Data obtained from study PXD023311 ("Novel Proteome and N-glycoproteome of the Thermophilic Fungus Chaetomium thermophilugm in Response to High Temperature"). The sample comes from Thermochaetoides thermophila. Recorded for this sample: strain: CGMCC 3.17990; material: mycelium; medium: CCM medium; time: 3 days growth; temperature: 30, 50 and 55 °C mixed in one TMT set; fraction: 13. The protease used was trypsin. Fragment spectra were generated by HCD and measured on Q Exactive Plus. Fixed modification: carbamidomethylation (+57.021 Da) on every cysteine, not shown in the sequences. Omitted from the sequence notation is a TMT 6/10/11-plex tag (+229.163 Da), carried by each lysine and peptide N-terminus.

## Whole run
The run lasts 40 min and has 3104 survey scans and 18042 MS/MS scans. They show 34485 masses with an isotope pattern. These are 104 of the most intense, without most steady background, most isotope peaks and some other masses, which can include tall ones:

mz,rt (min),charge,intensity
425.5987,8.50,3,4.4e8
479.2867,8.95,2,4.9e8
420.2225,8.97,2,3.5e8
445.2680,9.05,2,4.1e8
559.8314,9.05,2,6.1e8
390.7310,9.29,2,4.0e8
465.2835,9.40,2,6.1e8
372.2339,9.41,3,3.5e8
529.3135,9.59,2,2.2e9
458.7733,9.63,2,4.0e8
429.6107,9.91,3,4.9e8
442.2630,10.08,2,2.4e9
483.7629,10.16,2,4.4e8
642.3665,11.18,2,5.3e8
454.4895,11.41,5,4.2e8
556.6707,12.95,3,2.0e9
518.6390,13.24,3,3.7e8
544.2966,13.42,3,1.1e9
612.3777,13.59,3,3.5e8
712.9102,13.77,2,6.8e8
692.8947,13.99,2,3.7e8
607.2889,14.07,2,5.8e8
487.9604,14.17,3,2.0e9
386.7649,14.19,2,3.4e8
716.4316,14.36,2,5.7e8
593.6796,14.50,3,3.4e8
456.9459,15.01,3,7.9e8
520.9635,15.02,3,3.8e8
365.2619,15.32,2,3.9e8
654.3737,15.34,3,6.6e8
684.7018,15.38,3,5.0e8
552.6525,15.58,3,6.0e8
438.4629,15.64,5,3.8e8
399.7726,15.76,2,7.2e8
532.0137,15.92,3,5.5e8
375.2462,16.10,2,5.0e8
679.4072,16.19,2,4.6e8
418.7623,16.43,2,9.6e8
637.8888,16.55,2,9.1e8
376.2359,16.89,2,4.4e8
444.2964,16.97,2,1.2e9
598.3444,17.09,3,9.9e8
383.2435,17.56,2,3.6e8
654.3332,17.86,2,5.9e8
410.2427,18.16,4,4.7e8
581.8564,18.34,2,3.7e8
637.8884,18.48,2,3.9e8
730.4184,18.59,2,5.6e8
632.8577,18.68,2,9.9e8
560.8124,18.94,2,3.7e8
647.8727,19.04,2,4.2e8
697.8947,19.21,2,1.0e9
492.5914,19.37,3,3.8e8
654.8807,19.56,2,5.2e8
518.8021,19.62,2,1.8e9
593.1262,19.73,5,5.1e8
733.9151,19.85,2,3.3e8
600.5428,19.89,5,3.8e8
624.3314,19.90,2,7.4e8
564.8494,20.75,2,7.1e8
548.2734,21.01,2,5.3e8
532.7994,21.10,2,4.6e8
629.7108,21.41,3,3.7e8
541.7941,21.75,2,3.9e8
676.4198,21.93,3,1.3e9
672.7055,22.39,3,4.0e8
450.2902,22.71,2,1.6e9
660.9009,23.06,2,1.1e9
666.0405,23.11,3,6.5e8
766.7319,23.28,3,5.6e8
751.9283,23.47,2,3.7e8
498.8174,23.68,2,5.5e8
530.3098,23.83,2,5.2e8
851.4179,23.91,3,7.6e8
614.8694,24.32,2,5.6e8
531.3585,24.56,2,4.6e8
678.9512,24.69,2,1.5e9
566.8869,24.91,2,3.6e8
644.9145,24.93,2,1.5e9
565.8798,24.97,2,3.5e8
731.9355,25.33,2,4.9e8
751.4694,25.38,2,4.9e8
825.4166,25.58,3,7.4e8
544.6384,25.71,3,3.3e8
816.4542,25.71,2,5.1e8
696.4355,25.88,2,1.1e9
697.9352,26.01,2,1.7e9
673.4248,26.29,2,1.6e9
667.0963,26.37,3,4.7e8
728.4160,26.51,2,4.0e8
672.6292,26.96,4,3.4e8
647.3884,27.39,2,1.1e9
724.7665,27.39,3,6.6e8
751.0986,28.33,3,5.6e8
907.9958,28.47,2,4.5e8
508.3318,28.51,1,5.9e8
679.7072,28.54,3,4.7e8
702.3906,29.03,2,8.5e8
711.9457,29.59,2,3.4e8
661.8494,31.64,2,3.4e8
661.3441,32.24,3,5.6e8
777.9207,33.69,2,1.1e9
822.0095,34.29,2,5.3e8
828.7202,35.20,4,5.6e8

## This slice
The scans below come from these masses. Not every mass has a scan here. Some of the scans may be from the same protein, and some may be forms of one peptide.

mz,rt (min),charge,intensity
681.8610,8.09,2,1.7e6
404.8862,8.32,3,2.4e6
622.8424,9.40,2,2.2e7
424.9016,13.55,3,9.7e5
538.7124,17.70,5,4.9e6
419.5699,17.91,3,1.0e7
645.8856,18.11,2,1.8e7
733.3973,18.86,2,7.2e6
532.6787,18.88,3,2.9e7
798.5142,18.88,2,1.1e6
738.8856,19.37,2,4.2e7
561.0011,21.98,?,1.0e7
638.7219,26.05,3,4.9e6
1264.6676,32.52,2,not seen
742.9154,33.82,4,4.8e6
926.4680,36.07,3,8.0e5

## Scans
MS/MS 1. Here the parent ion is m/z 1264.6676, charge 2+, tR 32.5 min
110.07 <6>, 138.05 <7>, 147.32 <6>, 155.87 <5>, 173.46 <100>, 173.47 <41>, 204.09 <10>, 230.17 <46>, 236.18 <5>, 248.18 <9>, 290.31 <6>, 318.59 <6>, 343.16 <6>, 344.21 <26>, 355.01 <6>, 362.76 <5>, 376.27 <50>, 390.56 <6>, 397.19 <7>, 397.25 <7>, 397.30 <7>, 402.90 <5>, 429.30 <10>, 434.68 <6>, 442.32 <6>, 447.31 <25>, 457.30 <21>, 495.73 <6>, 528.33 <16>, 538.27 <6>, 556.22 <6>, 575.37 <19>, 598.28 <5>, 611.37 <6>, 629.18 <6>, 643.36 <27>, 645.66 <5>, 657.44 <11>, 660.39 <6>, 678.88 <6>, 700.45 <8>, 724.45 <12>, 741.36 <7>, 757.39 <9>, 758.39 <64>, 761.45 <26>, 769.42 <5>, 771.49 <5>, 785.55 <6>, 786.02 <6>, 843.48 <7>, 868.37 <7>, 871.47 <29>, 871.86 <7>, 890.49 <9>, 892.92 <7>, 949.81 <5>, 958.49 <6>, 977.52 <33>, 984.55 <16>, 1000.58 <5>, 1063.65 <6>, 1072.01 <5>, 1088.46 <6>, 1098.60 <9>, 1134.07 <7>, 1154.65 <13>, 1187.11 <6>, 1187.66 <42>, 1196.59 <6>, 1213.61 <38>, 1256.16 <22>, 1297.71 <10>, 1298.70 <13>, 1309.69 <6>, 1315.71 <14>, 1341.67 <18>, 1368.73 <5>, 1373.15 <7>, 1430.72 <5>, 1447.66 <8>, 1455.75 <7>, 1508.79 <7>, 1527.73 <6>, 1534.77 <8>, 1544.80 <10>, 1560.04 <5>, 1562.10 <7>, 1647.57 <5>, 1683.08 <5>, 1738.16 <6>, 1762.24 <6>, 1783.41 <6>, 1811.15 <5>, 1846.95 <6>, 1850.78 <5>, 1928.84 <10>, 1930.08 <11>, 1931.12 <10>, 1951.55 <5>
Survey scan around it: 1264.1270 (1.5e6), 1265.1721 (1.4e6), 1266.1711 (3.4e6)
Assigned peaks: 376.27 = y1 +K, 447.31 = y2 +A, 575.37 = y3 +Q, 761.45 = y4 +W, 890.49 = y5 +E, 977.52 = y6 +S, 1187.66 = y8 +PI, 1315.71 = y9 +Q, 1544.80 = y11 +ND, 344.21 = b1 +N, 457.30 = b2 +L, 528.33 = b3 +A, 643.36 = b4 +D, 758.39 = b5 +D, 871.47 = b6 +L, 984.55 = b7 +L, 1098.60 = b8 +N, 1213.61 = b9 +D, 1341.67 = b10 +Q, 1297.71 = y9-H2O, 1298.70 = y9-NH3, 741.36 = b5-NH3, 1196.59 = b9-NH3, 1534.77 = b12-NH3, 429.30 = a2, 843.48 = a6, 1256.16 = precursor-NH3(2+), 343.16 = LND internal, 230.17 = tag ion
Candidates: {"NLADDLLNDQPISEWQAK": "99%"}
Protein: Uncharacterized protein (CTHT_0000880, G0RYX1, Chaetomium thermophilum)

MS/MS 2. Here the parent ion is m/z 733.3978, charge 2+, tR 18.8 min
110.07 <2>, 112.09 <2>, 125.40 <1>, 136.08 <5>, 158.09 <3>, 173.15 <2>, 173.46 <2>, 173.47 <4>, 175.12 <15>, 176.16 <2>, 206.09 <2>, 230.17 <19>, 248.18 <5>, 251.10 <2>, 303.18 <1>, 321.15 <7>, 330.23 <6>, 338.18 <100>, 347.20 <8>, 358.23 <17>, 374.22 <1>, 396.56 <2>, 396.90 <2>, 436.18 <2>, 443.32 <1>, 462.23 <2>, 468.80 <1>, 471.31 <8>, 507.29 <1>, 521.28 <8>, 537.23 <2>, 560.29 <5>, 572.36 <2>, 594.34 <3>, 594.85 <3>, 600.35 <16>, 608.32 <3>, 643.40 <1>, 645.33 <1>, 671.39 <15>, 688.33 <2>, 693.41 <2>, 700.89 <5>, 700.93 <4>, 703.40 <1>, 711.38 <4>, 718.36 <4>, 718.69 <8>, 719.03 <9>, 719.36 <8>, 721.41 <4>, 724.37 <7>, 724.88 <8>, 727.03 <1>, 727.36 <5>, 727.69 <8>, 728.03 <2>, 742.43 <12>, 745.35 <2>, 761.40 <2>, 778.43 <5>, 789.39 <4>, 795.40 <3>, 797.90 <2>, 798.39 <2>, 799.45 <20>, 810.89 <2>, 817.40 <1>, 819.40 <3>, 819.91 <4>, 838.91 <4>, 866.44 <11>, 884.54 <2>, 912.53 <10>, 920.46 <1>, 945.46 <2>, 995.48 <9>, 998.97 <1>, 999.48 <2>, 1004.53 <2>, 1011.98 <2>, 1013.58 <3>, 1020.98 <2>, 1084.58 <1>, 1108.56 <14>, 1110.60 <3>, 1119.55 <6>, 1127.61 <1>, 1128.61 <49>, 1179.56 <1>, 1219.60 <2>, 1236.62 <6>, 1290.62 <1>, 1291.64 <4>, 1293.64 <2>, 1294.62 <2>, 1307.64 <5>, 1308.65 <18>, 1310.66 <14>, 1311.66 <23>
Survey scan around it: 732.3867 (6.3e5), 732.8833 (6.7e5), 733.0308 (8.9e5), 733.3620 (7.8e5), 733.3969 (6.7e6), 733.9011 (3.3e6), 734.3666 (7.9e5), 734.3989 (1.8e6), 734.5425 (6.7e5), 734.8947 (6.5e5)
Assigned peaks: 175.12 = y1 +R, 338.18 = y2 +Y, 724.37 = y6, 795.40 = y7 +A, 866.44 = y8 +A, 995.48 = y9 +E, 1108.56 = y10 +L, 358.23 = b1 +Q, 471.31 = b2 +L, 600.35 = b3 +E, 671.39 = b4 +A, 742.43 = b5 +A, 799.45 = b6 +G, 912.53 = b7 +I, 1013.58 = b8 +T, 1128.61 = b9 +D, 158.09 = y1-NH3, 321.15 = y2-NH3, 436.18 = y3-NH3, 537.23 = y4-NH3, 1110.60 = b9-H2O, 330.23 = a1, 443.32 = a2, 572.36 = a3, 643.40 = a4, 884.54 = a7, 724.88 = precursor-NH3(2+), 112.09 = immonium R-NH3, 136.08 = immonium Y, 230.17 = tag ion
Candidates: {"QLEAAGITDYR": "99%"}
Protein: ABC transporter domain-containing protein (CTHT_0043490, G0S8U8, Chaetomium thermophilum)

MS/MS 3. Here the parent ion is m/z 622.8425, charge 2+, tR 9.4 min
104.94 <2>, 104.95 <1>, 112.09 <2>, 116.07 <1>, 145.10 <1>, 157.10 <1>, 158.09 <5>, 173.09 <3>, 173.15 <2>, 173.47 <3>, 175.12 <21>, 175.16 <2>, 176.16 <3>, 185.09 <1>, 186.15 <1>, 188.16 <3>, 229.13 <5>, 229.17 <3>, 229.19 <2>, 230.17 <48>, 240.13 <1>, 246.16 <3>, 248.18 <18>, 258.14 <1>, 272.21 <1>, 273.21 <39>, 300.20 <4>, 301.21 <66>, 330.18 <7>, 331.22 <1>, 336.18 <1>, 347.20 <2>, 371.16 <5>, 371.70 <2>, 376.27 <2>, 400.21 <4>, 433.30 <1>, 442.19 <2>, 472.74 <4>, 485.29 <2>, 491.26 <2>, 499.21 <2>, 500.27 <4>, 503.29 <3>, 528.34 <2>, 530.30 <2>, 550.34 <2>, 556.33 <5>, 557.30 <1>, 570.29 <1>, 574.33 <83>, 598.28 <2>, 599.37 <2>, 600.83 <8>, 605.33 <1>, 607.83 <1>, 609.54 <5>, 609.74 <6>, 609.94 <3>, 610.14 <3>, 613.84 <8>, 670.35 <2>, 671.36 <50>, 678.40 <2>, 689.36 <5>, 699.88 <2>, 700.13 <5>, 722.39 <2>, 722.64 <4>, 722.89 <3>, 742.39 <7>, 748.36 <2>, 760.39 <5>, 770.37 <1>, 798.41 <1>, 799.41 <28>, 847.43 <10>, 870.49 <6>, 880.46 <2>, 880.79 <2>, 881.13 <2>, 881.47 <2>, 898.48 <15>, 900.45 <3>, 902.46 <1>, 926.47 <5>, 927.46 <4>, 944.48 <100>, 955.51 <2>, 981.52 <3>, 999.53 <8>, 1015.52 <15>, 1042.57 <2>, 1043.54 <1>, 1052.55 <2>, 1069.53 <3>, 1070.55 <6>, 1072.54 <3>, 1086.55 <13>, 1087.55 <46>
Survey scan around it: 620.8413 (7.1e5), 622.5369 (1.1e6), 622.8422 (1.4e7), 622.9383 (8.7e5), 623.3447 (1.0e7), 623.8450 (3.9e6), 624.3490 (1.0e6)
Assigned peaks: 175.12 = y1 +R, 246.16 = y2 +A, 347.20 = y3 +T, 503.29 = y5 +GV, 574.33 = y6 +A, 689.36 = y7 +D, 760.39 = y8 +A, 847.43 = y9 +S, 944.48 = y10 +P, 472.74 = y10(2+), 301.21 = b1 +A, 485.29 = b3 +PS, 556.33 = b4 +A, 671.36 = b5 +D, 742.39 = b6 +A, 799.41 = b7 +G, 898.48 = b8 +V, 999.53 = b9 +T, 158.09 = y1-NH3, 229.13 = y2-NH3, 330.18 = y3-NH3, 557.30 = y6-NH3, 371.70 = y8-H2O(2+), 926.47 = y10-H2O, 927.46 = y10-NH3, 981.52 = b9-H2O, 1052.55 = b10-H2O, 273.21 = a1, 528.34 = a4, 870.49 = a8, 613.84 = precursor-H2O(2+), 145.10 = TA-CO internal, 157.10 = GV internal, 173.09 = TA internal, 185.09 = PS internal, 240.13 = GVT-H2O internal, 258.14 = GVT internal, 371.16 = PSAD internal, 442.19 = PSADA internal, 499.21 = PSADAG internal, 112.09 = immonium R-NH3, 230.17 = tag ion
Candidates: {"APSADAGVTAR": "99%"}
Protein: Serum paraoxonase/arylesterase-like protein (CTHT_0068650, G0SH45, Chaetomium thermophilum)

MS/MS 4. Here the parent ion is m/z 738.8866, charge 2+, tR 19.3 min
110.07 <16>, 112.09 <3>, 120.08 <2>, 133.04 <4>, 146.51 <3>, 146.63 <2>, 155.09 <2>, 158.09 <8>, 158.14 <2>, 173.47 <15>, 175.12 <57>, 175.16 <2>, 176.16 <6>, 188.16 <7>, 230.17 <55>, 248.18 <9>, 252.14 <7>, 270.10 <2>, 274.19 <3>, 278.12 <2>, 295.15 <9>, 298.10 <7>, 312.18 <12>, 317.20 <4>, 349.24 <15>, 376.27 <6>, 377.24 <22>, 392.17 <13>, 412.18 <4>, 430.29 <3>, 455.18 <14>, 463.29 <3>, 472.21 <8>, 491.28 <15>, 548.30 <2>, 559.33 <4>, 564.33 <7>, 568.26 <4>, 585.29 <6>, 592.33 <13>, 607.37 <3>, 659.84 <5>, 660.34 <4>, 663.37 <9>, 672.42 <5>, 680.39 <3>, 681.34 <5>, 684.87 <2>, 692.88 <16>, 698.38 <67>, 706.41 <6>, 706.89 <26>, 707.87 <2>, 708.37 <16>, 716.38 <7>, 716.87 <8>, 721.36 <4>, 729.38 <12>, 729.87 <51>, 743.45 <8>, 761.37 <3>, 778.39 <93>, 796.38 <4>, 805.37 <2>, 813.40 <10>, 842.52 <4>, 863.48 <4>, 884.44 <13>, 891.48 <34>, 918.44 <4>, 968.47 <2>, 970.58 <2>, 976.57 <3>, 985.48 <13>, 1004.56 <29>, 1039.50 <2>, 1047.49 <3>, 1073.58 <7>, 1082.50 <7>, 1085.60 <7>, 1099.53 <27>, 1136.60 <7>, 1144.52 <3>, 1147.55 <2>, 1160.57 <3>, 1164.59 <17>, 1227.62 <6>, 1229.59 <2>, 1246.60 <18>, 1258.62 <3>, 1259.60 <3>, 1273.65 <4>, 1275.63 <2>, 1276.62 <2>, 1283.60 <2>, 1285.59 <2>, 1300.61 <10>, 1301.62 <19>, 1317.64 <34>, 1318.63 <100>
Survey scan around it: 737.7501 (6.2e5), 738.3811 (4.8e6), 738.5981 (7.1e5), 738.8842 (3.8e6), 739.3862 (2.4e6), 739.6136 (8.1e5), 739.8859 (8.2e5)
Assigned peaks: 175.12 = y1 +R, 392.17 = y3 +GC, 805.37 = y7, 918.44 = y8 +L, 1047.49 = y9 +E, 1160.57 = y10 +L, 317.20 = b1 +S, 430.29 = b2 +L, 559.33 = b3 +E, 672.42 = b4 +L, 743.45 = b5 +A, 842.52 = b6 +V, 970.58 = b7 +Q, 1085.60 = b8 +D, 158.09 = y1-NH3, 112.09 = immonium R-NH3, 133.04 = immonium C(cam), 230.17 = tag ion
Candidates: {"SLELAVQDGCR": "98%"}
Protein: Macro domain-containing protein (CTHT_0030920, G0S469, Chaetomium thermophilum)
Likely interfering peptide: FNTADIICHR (2+), giving 312.18 = y2, 472.21 = y3, 491.28 = b2, 585.29 = y4, 592.33 = b3, 663.37 = b4, 698.38 = y5, 778.39 = b5, 813.40 = y6, 884.44 = y7, 891.48 = b6, 985.48 = y8, 1004.56 = b7, 1099.53 = y9, 1164.59 = b8

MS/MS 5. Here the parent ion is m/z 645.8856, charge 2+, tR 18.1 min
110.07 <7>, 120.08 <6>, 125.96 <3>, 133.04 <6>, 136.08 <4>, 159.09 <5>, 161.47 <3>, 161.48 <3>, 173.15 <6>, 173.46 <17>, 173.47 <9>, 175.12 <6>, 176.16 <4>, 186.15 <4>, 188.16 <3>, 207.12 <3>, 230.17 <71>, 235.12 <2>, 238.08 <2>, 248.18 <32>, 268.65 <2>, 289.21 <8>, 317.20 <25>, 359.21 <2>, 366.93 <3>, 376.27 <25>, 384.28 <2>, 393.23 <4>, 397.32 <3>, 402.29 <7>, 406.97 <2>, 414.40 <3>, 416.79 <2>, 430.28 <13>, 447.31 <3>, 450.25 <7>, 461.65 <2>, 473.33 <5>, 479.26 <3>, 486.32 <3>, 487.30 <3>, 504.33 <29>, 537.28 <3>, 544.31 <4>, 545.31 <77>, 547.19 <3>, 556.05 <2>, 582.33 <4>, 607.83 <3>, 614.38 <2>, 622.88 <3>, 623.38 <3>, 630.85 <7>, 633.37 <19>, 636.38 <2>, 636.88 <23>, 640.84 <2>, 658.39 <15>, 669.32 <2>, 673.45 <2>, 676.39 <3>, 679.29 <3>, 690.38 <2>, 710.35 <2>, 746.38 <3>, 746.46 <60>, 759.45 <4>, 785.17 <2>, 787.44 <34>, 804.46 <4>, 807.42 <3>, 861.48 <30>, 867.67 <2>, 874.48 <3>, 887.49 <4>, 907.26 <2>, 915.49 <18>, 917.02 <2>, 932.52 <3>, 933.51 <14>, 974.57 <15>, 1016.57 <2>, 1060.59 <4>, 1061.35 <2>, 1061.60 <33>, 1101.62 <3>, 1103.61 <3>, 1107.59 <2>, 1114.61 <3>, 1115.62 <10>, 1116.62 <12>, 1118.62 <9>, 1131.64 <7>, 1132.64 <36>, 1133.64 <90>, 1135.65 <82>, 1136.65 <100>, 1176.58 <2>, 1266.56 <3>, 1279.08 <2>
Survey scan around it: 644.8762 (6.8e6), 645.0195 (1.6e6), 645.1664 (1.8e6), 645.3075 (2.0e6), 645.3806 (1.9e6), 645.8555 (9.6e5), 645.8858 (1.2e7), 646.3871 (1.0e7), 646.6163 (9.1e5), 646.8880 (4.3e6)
Assigned peaks: 376.27 = y1 +K, 504.33 = y2 +Q, 633.37 = y3 +E, 746.46 = y4 +L, 861.48 = y5 +D, 974.57 = y6 +I, 317.20 = b1 +S, 430.28 = b2 +I, 545.31 = b3 +D, 658.39 = b4 +L, 787.44 = b5 +E, 915.49 = b6 +Q, 486.32 = y2-H2O, 289.21 = a1, 402.29 = a2, 759.45 = a5, 887.49 = a6, 636.88 = precursor-H2O(2+), 230.17 = tag ion
Candidates: {"SIDLEQK": "99%"}
Protein: ABC transporter domain-containing protein (CTHT_0043490, G0S8U8, Chaetomium thermophilum)

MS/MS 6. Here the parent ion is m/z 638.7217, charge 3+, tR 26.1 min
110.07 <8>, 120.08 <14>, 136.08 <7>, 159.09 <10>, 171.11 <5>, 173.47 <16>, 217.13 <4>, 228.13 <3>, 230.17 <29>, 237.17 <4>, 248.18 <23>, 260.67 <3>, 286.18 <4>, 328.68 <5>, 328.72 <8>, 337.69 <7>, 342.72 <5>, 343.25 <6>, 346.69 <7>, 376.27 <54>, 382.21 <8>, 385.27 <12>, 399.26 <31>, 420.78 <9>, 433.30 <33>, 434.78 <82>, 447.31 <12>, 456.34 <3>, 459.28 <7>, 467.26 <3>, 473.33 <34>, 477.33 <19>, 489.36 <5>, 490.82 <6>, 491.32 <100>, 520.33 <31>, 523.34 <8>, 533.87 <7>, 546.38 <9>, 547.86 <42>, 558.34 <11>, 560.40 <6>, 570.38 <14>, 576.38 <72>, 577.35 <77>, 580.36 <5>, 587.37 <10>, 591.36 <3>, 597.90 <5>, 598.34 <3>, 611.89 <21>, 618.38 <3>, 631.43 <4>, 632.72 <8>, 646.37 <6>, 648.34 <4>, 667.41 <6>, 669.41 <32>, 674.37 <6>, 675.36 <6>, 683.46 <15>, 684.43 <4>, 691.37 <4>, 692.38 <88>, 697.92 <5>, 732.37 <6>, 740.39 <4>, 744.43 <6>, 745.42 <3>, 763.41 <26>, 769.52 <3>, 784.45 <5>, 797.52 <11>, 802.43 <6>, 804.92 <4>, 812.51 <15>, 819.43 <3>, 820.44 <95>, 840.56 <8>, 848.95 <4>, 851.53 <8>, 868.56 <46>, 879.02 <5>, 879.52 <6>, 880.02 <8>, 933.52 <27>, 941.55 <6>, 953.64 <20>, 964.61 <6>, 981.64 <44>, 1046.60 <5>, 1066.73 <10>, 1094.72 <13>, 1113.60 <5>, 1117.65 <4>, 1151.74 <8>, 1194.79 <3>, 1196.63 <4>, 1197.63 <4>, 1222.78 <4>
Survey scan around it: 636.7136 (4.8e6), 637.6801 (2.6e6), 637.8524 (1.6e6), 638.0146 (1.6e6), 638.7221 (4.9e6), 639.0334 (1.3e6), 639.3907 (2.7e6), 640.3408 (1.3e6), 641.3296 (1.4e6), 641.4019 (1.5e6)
Assigned peaks: 376.27 = y1 +K, 433.30 = y2 +G, 520.33 = y3 +S, 260.67 = y3(2+), 577.35 = y4 +G, 692.38 = y5 +N[+0.9840], 346.69 = y5(2+), 763.41 = y6 +A, 382.21 = y6(2+), 820.44 = y7 +G, 933.52 = y8 +L, 467.26 = y8(2+), 1046.60 = y9 +L, 1117.65 = y10 +A, 286.18 = b3(2+) +RGQ, 684.43 = b4 +I, 342.72 = b4(2+), 797.52 = b5 +L, 399.26 = b5(2+), 868.56 = b6 +A, 434.78 = b6(2+), 981.64 = b7 +L, 491.32 = b7(2+), 1094.72 = b8 +L, 547.86 = b8(2+), 1151.74 = b9 +G, 576.38 = b9(2+), 1222.78 = b10 +A, 611.89 = b10(2+), 669.41 = b11(2+) +N[+0.9840], 697.92 = b12(2+) +G, 674.37 = y5-H2O, 675.36 = y5-NH3, 337.69 = y5-H2O(2+), 802.43 = y7-H2O, 667.41 = b4-NH3, 851.53 = b6-NH3, 964.61 = b7-NH3, 769.52 = a5, 840.56 = a6, 953.64 = a7, 1066.73 = a8, 1194.79 = a10, 632.72 = precursor-H2O(3+), 171.11 = LG internal, 230.17 = tag ion
Candidates: {"RGQILALLGAN[+0.9840]GSGK": "99%"}
Protein: ABC transporter domain-containing protein (CTHT_0043490, G0S8U8, Chaetomium thermophilum)

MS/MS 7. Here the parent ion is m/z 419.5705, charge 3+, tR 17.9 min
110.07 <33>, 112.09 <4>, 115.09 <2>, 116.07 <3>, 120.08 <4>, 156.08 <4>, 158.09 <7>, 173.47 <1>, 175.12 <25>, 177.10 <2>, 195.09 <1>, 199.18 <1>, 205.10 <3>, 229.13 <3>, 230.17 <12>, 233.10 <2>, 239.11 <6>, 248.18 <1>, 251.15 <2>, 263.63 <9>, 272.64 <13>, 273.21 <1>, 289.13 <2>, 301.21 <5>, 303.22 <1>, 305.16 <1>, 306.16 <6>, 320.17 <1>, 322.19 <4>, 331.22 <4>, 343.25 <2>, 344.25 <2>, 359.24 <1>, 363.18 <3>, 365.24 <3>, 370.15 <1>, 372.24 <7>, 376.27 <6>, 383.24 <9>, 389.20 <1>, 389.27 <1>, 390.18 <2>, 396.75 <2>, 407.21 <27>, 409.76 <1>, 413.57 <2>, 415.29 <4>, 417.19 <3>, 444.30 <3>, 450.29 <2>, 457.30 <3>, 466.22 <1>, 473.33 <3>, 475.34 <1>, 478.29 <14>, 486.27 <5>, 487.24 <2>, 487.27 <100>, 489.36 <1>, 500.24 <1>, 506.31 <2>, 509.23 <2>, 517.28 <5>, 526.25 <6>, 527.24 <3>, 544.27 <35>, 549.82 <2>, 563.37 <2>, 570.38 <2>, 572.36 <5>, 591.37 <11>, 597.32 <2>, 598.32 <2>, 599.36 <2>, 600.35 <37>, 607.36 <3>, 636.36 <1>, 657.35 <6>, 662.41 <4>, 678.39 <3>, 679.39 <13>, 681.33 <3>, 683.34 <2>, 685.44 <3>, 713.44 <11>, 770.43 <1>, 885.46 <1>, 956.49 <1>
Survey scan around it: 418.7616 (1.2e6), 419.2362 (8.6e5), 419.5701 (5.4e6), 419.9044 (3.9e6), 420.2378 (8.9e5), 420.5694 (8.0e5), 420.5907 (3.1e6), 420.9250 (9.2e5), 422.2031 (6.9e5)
Assigned peaks: 175.12 = y1 +R, 306.16 = y2 +M, 407.21 = y3 +T, 544.27 = y4 +H, 272.64 = y4(2+), 657.35 = y5 +L, 770.43 = y6 +L, 885.46 = y7 +D, 956.49 = y8 +A, 301.21 = b1 +A, 372.24 = b2 +A, 487.27 = b3 +D, 600.35 = b4 +L, 713.44 = b5 +L, 158.09 = y1-NH3, 289.13 = y2-NH3, 389.20 = y3-H2O, 390.18 = y3-NH3, 526.25 = y4-H2O, 527.24 = y4-NH3, 263.63 = y4-H2O(2+), 320.17 = y5-H2O(2+), 273.21 = a1, 344.25 = a2, 572.36 = a4, 685.44 = a5, 413.57 = precursor-H2O(3+), 205.10 = TM-CO internal, 233.10 = TM internal, 239.11 = HT internal, 251.15 = LH internal, 370.15 = HTM internal, 110.07 = immonium H, 112.09 = immonium R-NH3, 230.17 = tag ion
Candidates: {"AADLLHTMR": "99%"}
Protein: Serum paraoxonase/arylesterase-like protein (CTHT_0068650, G0SH45, Chaetomium thermophilum)

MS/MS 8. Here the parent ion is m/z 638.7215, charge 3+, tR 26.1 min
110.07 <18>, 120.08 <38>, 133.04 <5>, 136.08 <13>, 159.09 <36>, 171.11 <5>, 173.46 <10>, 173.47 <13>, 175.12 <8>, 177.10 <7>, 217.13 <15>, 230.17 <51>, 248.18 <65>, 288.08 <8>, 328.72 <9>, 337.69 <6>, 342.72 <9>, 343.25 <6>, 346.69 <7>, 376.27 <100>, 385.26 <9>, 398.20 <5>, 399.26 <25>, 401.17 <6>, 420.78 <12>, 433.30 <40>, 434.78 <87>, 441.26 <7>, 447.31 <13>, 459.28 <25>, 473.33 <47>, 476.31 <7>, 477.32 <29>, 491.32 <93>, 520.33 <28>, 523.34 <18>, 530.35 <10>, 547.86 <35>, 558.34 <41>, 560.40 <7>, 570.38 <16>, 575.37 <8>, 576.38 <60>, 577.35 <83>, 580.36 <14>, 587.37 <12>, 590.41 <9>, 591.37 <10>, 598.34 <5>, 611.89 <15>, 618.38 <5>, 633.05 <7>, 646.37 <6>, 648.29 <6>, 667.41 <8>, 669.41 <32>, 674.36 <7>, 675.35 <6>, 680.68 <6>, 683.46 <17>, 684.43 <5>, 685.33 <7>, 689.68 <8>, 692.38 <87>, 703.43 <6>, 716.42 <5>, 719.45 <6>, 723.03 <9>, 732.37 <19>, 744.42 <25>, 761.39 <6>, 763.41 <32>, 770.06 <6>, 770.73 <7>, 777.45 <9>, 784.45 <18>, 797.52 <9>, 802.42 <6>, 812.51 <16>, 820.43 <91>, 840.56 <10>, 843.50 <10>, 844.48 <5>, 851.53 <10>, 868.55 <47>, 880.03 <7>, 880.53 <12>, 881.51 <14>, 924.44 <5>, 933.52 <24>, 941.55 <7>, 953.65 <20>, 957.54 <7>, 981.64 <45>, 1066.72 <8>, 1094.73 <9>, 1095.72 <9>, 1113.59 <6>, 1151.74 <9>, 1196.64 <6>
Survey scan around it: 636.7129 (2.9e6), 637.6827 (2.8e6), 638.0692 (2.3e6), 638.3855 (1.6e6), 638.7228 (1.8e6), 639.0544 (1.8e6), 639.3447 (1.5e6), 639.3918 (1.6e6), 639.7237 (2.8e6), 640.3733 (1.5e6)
The same precursor as scan 6 and at about the same time. Recurring here: that scan's y2, y3, y4, y5, y5(2+), y6, y7 and y8.
Assigned peaks: 376.27 = y1 +K, 433.30 = y2 +G, 520.33 = y3 +S, 577.35 = y4 +G, 692.38 = y5 +N[+0.9840], 346.69 = y5(2+), 763.41 = y6 +A, 820.43 = y7 +G, 933.52 = y8 +L, 684.43 = b4, 342.72 = b4(2+), 797.52 = b5 +L, 399.26 = b5(2+), 868.55 = b6 +A, 434.78 = b6(2+), 981.64 = b7 +L, 491.32 = b7(2+), 1094.73 = b8 +L, 547.86 = b8(2+), 1151.74 = b9 +G, 576.38 = b9(2+), 611.89 = b10(2+) +A, 669.41 = b11(2+) +N[+0.9840], 675.35 = y5-NH3, 337.69 = y5-H2O(2+), 802.42 = y7-H2O, 667.41 = b4-NH3, 851.53 = b6-NH3, 840.56 = a6, 953.65 = a7, 1066.72 = a8, 633.05 = precursor-NH3(3+), 171.11 = LG internal, 230.17 = tag ion
Candidates: {"RGQILALLGAN[+0.9840]GSGK": "99%"}
Protein: ABC transporter domain-containing protein (CTHT_0043490, G0S8U8, Chaetomium thermophilum)

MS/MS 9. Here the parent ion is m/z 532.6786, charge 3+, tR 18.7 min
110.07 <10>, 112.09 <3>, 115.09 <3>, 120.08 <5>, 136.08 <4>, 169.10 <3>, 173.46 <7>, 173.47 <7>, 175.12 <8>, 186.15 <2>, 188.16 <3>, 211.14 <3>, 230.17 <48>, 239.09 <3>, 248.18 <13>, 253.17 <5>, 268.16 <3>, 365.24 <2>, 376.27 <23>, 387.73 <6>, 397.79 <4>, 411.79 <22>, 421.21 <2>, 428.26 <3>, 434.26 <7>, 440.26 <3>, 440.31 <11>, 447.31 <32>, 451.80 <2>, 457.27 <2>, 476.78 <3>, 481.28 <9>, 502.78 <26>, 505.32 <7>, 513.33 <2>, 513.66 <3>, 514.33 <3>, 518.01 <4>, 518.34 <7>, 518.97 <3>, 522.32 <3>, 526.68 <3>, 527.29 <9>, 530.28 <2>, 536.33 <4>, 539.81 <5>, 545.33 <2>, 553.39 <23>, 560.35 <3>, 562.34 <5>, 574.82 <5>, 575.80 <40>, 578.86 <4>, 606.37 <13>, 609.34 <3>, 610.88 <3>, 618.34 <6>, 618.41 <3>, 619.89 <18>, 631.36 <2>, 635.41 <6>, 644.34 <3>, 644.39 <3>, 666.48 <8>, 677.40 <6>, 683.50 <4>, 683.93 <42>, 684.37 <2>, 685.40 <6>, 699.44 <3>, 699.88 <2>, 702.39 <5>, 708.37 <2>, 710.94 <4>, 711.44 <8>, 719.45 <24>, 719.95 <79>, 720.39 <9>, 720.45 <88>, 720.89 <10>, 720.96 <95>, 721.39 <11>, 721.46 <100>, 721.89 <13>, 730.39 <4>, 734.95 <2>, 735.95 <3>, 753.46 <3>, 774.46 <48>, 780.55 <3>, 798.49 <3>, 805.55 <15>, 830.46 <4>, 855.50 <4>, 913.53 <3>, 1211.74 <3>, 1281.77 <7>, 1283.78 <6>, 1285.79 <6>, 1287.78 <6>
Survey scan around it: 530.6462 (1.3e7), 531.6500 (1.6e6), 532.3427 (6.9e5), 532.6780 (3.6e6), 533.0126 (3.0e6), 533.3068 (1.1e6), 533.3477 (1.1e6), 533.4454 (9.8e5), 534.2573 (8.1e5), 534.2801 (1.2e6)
Assigned peaks: 376.27 = y1 +K, 505.32 = y2 +E, 253.17 = y2(2+), 606.37 = y3 +T, 677.40 = y4 +A, 774.46 = y5 +P, 387.73 = y5(2+), 522.32 = y7(2+) +LR, 578.86 = y8(2+) +I, 635.41 = y9(2+) +L, 440.31 = b2 +PL, 553.39 = b3 +I, 666.48 = b4 +L, 411.79 = b5(2+) +R, 610.88 = b9(2+), 913.53 = y6-NH3, 457.27 = y6-NH3(2+), 805.55 = b5-NH3, 451.80 = b6-NH3(2+), 526.68 = precursor-H2O(3+), 112.09 = immonium R-NH3, 230.17 = tag ion
Candidates: {"PLILRPATEK": "99%"}
Protein: N-acetyltransferase domain-containing protein (CTHT_0010460, G0S0L7, Chaetomium thermophilum)

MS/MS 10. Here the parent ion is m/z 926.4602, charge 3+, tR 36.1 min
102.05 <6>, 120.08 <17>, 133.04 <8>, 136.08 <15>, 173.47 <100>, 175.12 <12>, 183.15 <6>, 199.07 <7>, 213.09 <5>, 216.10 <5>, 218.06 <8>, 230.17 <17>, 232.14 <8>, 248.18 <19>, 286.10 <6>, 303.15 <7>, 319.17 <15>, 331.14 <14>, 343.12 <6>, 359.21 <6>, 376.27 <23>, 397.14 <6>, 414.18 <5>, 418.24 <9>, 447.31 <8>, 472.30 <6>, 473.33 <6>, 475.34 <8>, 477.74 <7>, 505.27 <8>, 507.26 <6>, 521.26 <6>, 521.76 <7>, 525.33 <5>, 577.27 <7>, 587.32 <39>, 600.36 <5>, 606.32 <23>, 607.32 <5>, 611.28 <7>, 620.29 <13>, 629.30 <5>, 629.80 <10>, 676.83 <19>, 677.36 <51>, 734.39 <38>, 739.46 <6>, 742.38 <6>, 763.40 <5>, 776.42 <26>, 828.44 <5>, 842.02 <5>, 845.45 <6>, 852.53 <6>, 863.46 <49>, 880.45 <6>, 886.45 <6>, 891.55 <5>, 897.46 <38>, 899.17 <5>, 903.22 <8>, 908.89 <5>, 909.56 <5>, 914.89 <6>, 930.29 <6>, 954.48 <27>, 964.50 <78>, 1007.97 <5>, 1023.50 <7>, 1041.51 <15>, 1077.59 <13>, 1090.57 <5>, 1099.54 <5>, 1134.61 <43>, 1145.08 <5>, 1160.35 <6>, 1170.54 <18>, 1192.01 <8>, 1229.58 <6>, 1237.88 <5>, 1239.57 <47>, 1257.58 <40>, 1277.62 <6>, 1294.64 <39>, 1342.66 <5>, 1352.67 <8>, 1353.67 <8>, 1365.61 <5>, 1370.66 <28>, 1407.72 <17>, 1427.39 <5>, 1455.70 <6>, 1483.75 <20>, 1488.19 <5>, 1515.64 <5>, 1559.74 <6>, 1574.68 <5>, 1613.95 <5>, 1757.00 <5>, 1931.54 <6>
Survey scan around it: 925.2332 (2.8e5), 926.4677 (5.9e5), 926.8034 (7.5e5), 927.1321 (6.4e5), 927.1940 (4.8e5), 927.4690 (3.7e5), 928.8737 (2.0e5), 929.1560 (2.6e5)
Assigned peaks: 175.12 = y1 +R, 232.14 = y2 +G, 319.17 = y3 +S, 418.24 = y4 +V, 505.27 = y5 +S, 606.32 = y6 +T, 677.36 = y7 +A, 776.42 = y8 +V, 863.46 = y9 +S, 964.50 = y10 +T, 1077.59 = y11 +I, 1134.61 = y12 +G, 1294.64 = y13 +C, 1407.72 = y14 +L, 359.21 = b1 +E, 472.30 = b2 +L, 587.32 = b3 +N[+0.9840], 734.39 = b4 +F, 897.46 = b5 +Y, 954.48 = b6 +G, 1041.51 = b7 +S, 1170.54 = b8 +E, 1257.58 = b9 +S, 1370.66 = b10 +I, 1483.75 = b11 +L, 845.45 = y9-H2O, 1277.62 = y13-NH3, 1023.50 = b7-H2O, 1239.57 = b9-H2O, 1352.67 = b10-H2O, 1229.58 = a9, 1342.66 = a10, 218.06 = CG internal, 331.14 = LCG internal, 102.05 = immonium E, 120.08 = immonium F, 133.04 = immonium C(cam), 136.08 = immonium Y, 230.17 = tag ion, 1353.67 = b10-H2O isotope
Candidates: {"ELN[+0.9840]FYGSESILCGITSVATSVSGR": "99%"}
Protein: G protein beta subunit-like protein (CTHT_0026600, G0S6L1, Chaetomium thermophilum)

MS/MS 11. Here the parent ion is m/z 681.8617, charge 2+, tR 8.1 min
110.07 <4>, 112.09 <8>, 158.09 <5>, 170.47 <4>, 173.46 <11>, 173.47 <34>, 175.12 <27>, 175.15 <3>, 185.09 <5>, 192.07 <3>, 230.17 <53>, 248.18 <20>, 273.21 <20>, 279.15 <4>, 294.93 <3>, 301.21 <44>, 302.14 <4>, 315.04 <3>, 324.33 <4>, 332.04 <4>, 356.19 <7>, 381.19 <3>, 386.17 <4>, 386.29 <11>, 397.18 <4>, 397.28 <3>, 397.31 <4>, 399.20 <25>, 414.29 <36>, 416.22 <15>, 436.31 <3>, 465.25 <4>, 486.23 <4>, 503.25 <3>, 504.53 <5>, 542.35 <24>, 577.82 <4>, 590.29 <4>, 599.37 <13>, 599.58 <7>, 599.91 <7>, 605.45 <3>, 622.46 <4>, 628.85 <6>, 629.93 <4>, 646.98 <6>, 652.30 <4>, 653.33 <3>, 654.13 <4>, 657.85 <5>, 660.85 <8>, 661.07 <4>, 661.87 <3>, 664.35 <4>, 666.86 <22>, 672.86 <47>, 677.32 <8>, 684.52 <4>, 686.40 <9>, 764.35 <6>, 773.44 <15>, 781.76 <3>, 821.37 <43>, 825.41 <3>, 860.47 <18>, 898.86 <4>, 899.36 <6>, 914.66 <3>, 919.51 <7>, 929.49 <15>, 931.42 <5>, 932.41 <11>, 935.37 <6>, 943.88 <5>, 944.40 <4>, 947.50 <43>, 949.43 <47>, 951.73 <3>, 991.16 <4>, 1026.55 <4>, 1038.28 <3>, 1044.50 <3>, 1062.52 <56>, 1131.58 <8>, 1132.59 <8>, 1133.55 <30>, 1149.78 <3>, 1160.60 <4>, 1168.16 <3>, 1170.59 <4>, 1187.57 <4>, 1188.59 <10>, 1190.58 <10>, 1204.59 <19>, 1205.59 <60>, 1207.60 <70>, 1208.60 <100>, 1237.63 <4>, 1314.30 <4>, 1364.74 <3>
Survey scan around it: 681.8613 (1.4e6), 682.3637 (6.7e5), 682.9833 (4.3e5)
Assigned peaks: 175.12 = y1 +R, 416.22 = y4 +PSG, 503.25 = y5 +S, 590.29 = y6 +S, 677.32 = y7 +S, 764.35 = y8 +S, 821.37 = y9 +G, 949.43 = y10 +Q, 1062.52 = y11 +L, 301.21 = b1 +A, 414.29 = b2 +L, 542.35 = b3 +Q, 599.37 = b4 +G, 686.40 = b5 +S, 773.44 = b6 +S, 860.47 = b7 +S, 947.50 = b8 +S, 1131.58 = b10 +PS, 1188.59 = b11 +G, 158.09 = y1-NH3, 302.14 = y3-NH3, 399.20 = y4-NH3, 486.23 = y5-NH3, 931.42 = y10-H2O, 932.41 = y10-NH3, 1044.50 = y11-H2O, 929.49 = b8-H2O, 1026.55 = b9-H2O, 1170.59 = b11-H2O, 273.21 = a1, 386.29 = a2, 919.51 = a8, 672.86 = precursor-H2O(2+), 185.09 = SP internal, 112.09 = immonium R-NH3, 230.17 = tag ion, 1132.59 = b10 isotope
Candidates: {"ALQGSSSSPSGR": "99%"}
Protein: SH3 domain-containing protein (CTHT_0070760, G0SFG8, Chaetomium thermophilum)

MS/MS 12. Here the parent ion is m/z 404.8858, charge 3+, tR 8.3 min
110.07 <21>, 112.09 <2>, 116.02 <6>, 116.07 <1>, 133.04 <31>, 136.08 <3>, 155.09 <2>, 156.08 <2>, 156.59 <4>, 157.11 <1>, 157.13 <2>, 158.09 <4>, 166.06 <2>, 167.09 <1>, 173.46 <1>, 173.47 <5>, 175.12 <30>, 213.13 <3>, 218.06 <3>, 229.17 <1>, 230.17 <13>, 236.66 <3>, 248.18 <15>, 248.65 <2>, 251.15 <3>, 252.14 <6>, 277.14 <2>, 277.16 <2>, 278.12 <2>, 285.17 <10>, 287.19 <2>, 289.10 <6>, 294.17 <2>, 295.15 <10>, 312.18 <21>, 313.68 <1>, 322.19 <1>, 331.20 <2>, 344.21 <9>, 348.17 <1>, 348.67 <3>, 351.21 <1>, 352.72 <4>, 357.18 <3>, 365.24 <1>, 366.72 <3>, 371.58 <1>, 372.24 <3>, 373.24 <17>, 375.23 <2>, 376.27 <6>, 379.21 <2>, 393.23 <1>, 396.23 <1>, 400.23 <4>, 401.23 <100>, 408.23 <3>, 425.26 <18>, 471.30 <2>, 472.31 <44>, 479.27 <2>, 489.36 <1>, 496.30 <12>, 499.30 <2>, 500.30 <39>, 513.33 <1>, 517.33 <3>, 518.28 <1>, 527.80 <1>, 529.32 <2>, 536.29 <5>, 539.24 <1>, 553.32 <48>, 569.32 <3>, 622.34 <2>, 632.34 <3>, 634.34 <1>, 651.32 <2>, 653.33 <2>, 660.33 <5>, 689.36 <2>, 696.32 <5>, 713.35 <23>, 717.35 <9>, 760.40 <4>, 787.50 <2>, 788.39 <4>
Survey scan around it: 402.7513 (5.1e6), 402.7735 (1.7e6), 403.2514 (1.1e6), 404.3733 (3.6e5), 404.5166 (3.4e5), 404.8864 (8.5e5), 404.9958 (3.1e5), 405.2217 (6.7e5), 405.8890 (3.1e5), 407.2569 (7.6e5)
Assigned peaks: 175.12 = y1 +R, 312.18 = y2 +H, 156.59 = y2(2+), 425.26 = y3 +I, 213.13 = y3(2+), 496.30 = y4 +A, 248.65 = y4(2+), 553.32 = y5 +G, 277.16 = y5(2+), 713.35 = y6 +C, 357.18 = y6(2+), 287.19 = b1 +G, 344.21 = b2 +G, 401.23 = b3 +G, 500.30 = b4 +V, 660.33 = b5 +C, 717.35 = b6 +G, 788.39 = b7 +A, 157.11 = y1-H2O, 158.09 = y1-NH3, 294.17 = y2-H2O, 295.15 = y2-NH3, 408.23 = y3-NH3, 479.27 = y4-NH3, 536.29 = y5-NH3, 696.32 = y6-NH3, 348.67 = y6-NH3(2+), 373.24 = a3, 472.31 = a4, 632.34 = a5, 689.36 = a6, 760.40 = a7, 218.06 = CG internal, 251.15 = IH internal, 289.10 = CGA internal, 322.19 = AIH internal, 379.21 = GAIH internal, 110.07 = immonium H, 112.09 = immonium R-NH3, 133.04 = immonium C(cam), 230.17 = tag ion
Candidates: {"GGGVCGAIHR": "99%"}
Protein: Macro domain-containing protein (CTHT_0030920, G0S469, Chaetomium thermophilum)

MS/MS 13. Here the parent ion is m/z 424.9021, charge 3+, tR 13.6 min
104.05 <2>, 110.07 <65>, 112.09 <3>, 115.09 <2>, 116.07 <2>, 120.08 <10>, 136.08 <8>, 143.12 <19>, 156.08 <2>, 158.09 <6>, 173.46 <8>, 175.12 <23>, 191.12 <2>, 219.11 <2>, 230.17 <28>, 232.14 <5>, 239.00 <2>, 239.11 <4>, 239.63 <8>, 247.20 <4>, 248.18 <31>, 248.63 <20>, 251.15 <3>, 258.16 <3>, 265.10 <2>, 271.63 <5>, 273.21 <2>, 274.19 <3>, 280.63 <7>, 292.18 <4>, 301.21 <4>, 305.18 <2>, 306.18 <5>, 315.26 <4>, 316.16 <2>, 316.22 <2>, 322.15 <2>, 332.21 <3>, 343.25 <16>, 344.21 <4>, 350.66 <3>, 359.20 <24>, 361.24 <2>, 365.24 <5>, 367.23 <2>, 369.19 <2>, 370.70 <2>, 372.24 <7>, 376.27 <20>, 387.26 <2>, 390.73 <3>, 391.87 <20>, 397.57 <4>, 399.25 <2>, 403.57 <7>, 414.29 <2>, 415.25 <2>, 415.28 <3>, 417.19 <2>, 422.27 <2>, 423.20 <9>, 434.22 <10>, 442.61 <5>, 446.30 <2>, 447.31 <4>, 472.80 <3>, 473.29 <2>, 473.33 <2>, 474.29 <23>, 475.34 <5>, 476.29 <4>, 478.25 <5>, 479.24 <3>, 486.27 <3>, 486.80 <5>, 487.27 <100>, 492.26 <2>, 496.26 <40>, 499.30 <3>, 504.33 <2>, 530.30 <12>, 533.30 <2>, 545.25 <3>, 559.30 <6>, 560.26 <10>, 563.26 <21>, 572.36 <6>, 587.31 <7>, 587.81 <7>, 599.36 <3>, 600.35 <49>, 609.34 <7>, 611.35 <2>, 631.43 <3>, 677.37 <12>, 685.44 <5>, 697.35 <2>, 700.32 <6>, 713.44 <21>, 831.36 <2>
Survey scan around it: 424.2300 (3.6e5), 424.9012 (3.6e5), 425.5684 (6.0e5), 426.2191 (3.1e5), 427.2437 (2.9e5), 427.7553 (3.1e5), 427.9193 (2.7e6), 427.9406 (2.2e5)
Against scan 7, this peptide measures about 15.99 Da heavier. Recurring here: scan 7's b1, b2, b3, b4, b5 and y1. Shifted by that mass, divided by the ion's charge: that scan's y2 to 322.15, y3 to 423.20, y4 to 560.26, y4(2+) to 280.63.
Assigned peaks: 175.12 = y1 +R, 322.15 = y2 +M[+15.9949], 423.20 = y3 +T, 560.26 = y4 +H, 280.63 = y4(2+), 301.21 = b1 +A, 372.24 = b2 +A, 487.27 = b3 +D, 600.35 = b4 +L, 713.44 = b5 +L, 158.09 = y1-NH3, 258.16 = y2-CH4SO, 359.20 = y3-CH4SO, 496.26 = y4-CH4SO, 248.63 = y4-CH4SO(2+), 271.63 = y4-H2O(2+), 609.34 = y5-CH4SO, 273.21 = a1, 572.36 = a4, 685.44 = a5, 403.57 = precursor-CH4SO(3+), 104.05 = immonium M, 110.07 = immonium H, 112.09 = immonium R-NH3, 230.17 = tag ion
Candidates: {"AADLLHTM[+15.9949]R": "99%"}
Protein: Serum paraoxonase/arylesterase-like protein (CTHT_0068650, G0SH45, Chaetomium thermophilum)

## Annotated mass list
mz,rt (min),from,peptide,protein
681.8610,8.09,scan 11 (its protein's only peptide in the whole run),ALQGSSSSPSGR,SH3 domain-containing protein (G0SFG8) (rests on one peptide)
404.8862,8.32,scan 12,GGGVCGAIHR,Macro domain-containing protein (G0S469)
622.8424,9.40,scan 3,APSADAGVTAR,Serum paraoxonase/arylesterase-like protein (G0SH45)
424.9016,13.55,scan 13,AADLLHTM[+15.9949]R,Serum paraoxonase/arylesterase-like protein (G0SH45)
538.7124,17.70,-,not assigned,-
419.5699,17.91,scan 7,AADLLHTMR,Serum paraoxonase/arylesterase-like protein (G0SH45)
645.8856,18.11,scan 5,SIDLEQK,ABC transporter domain-containing protein (G0S8U8)
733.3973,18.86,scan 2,QLEAAGITDYR,ABC transporter domain-containing protein (G0S8U8)
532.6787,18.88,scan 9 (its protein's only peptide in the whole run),PLILRPATEK,N-acetyltransferase domain-containing protein (G0S0L7) (rests on one peptide)
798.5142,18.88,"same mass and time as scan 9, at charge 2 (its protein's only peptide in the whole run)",PLILRPATEK,N-acetyltransferase domain-containing protein (G0S0L7) (rests on one peptide)
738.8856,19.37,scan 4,SLELAVQDGCR,Macro domain-containing protein (G0S469)
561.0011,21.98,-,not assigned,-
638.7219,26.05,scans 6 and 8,RGQILALLGAN[+0.9840]GSGK,ABC transporter domain-containing protein (G0S8U8)
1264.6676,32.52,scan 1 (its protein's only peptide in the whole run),NLADDLLNDQPISEWQAK,Uncharacterized protein (G0RYX1) (rests on one peptide)
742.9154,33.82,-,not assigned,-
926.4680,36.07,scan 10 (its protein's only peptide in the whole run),ELN[+0.9840]FYGSESILCGITSVATSVSGR,G protein beta subunit-like protein (G0S6L1) (rests on one peptide)

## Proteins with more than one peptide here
- Scans 2, 5, 6 and 8: 3 peptides of ABC transporter domain-containing protein (CTHT_0043490, G0S8U8, Chaetomium thermophilum). These scans cover residues 506-520, 589-595 and 740-750 of its 1631 residues.
- Scans 3, 7 and 13: 2 peptides of Serum paraoxonase/arylesterase-like protein (CTHT_0068650, G0SH45, Chaetomium thermophilum). These scans cover residues 245-255 and 340-348 of its 428 residues.
- Scans 4 and 12: 2 peptides of Macro domain-containing protein (CTHT_0030920, G0S469, Chaetomium thermophilum). These scans cover residues 86-95 and 158-168 of its 235 residues.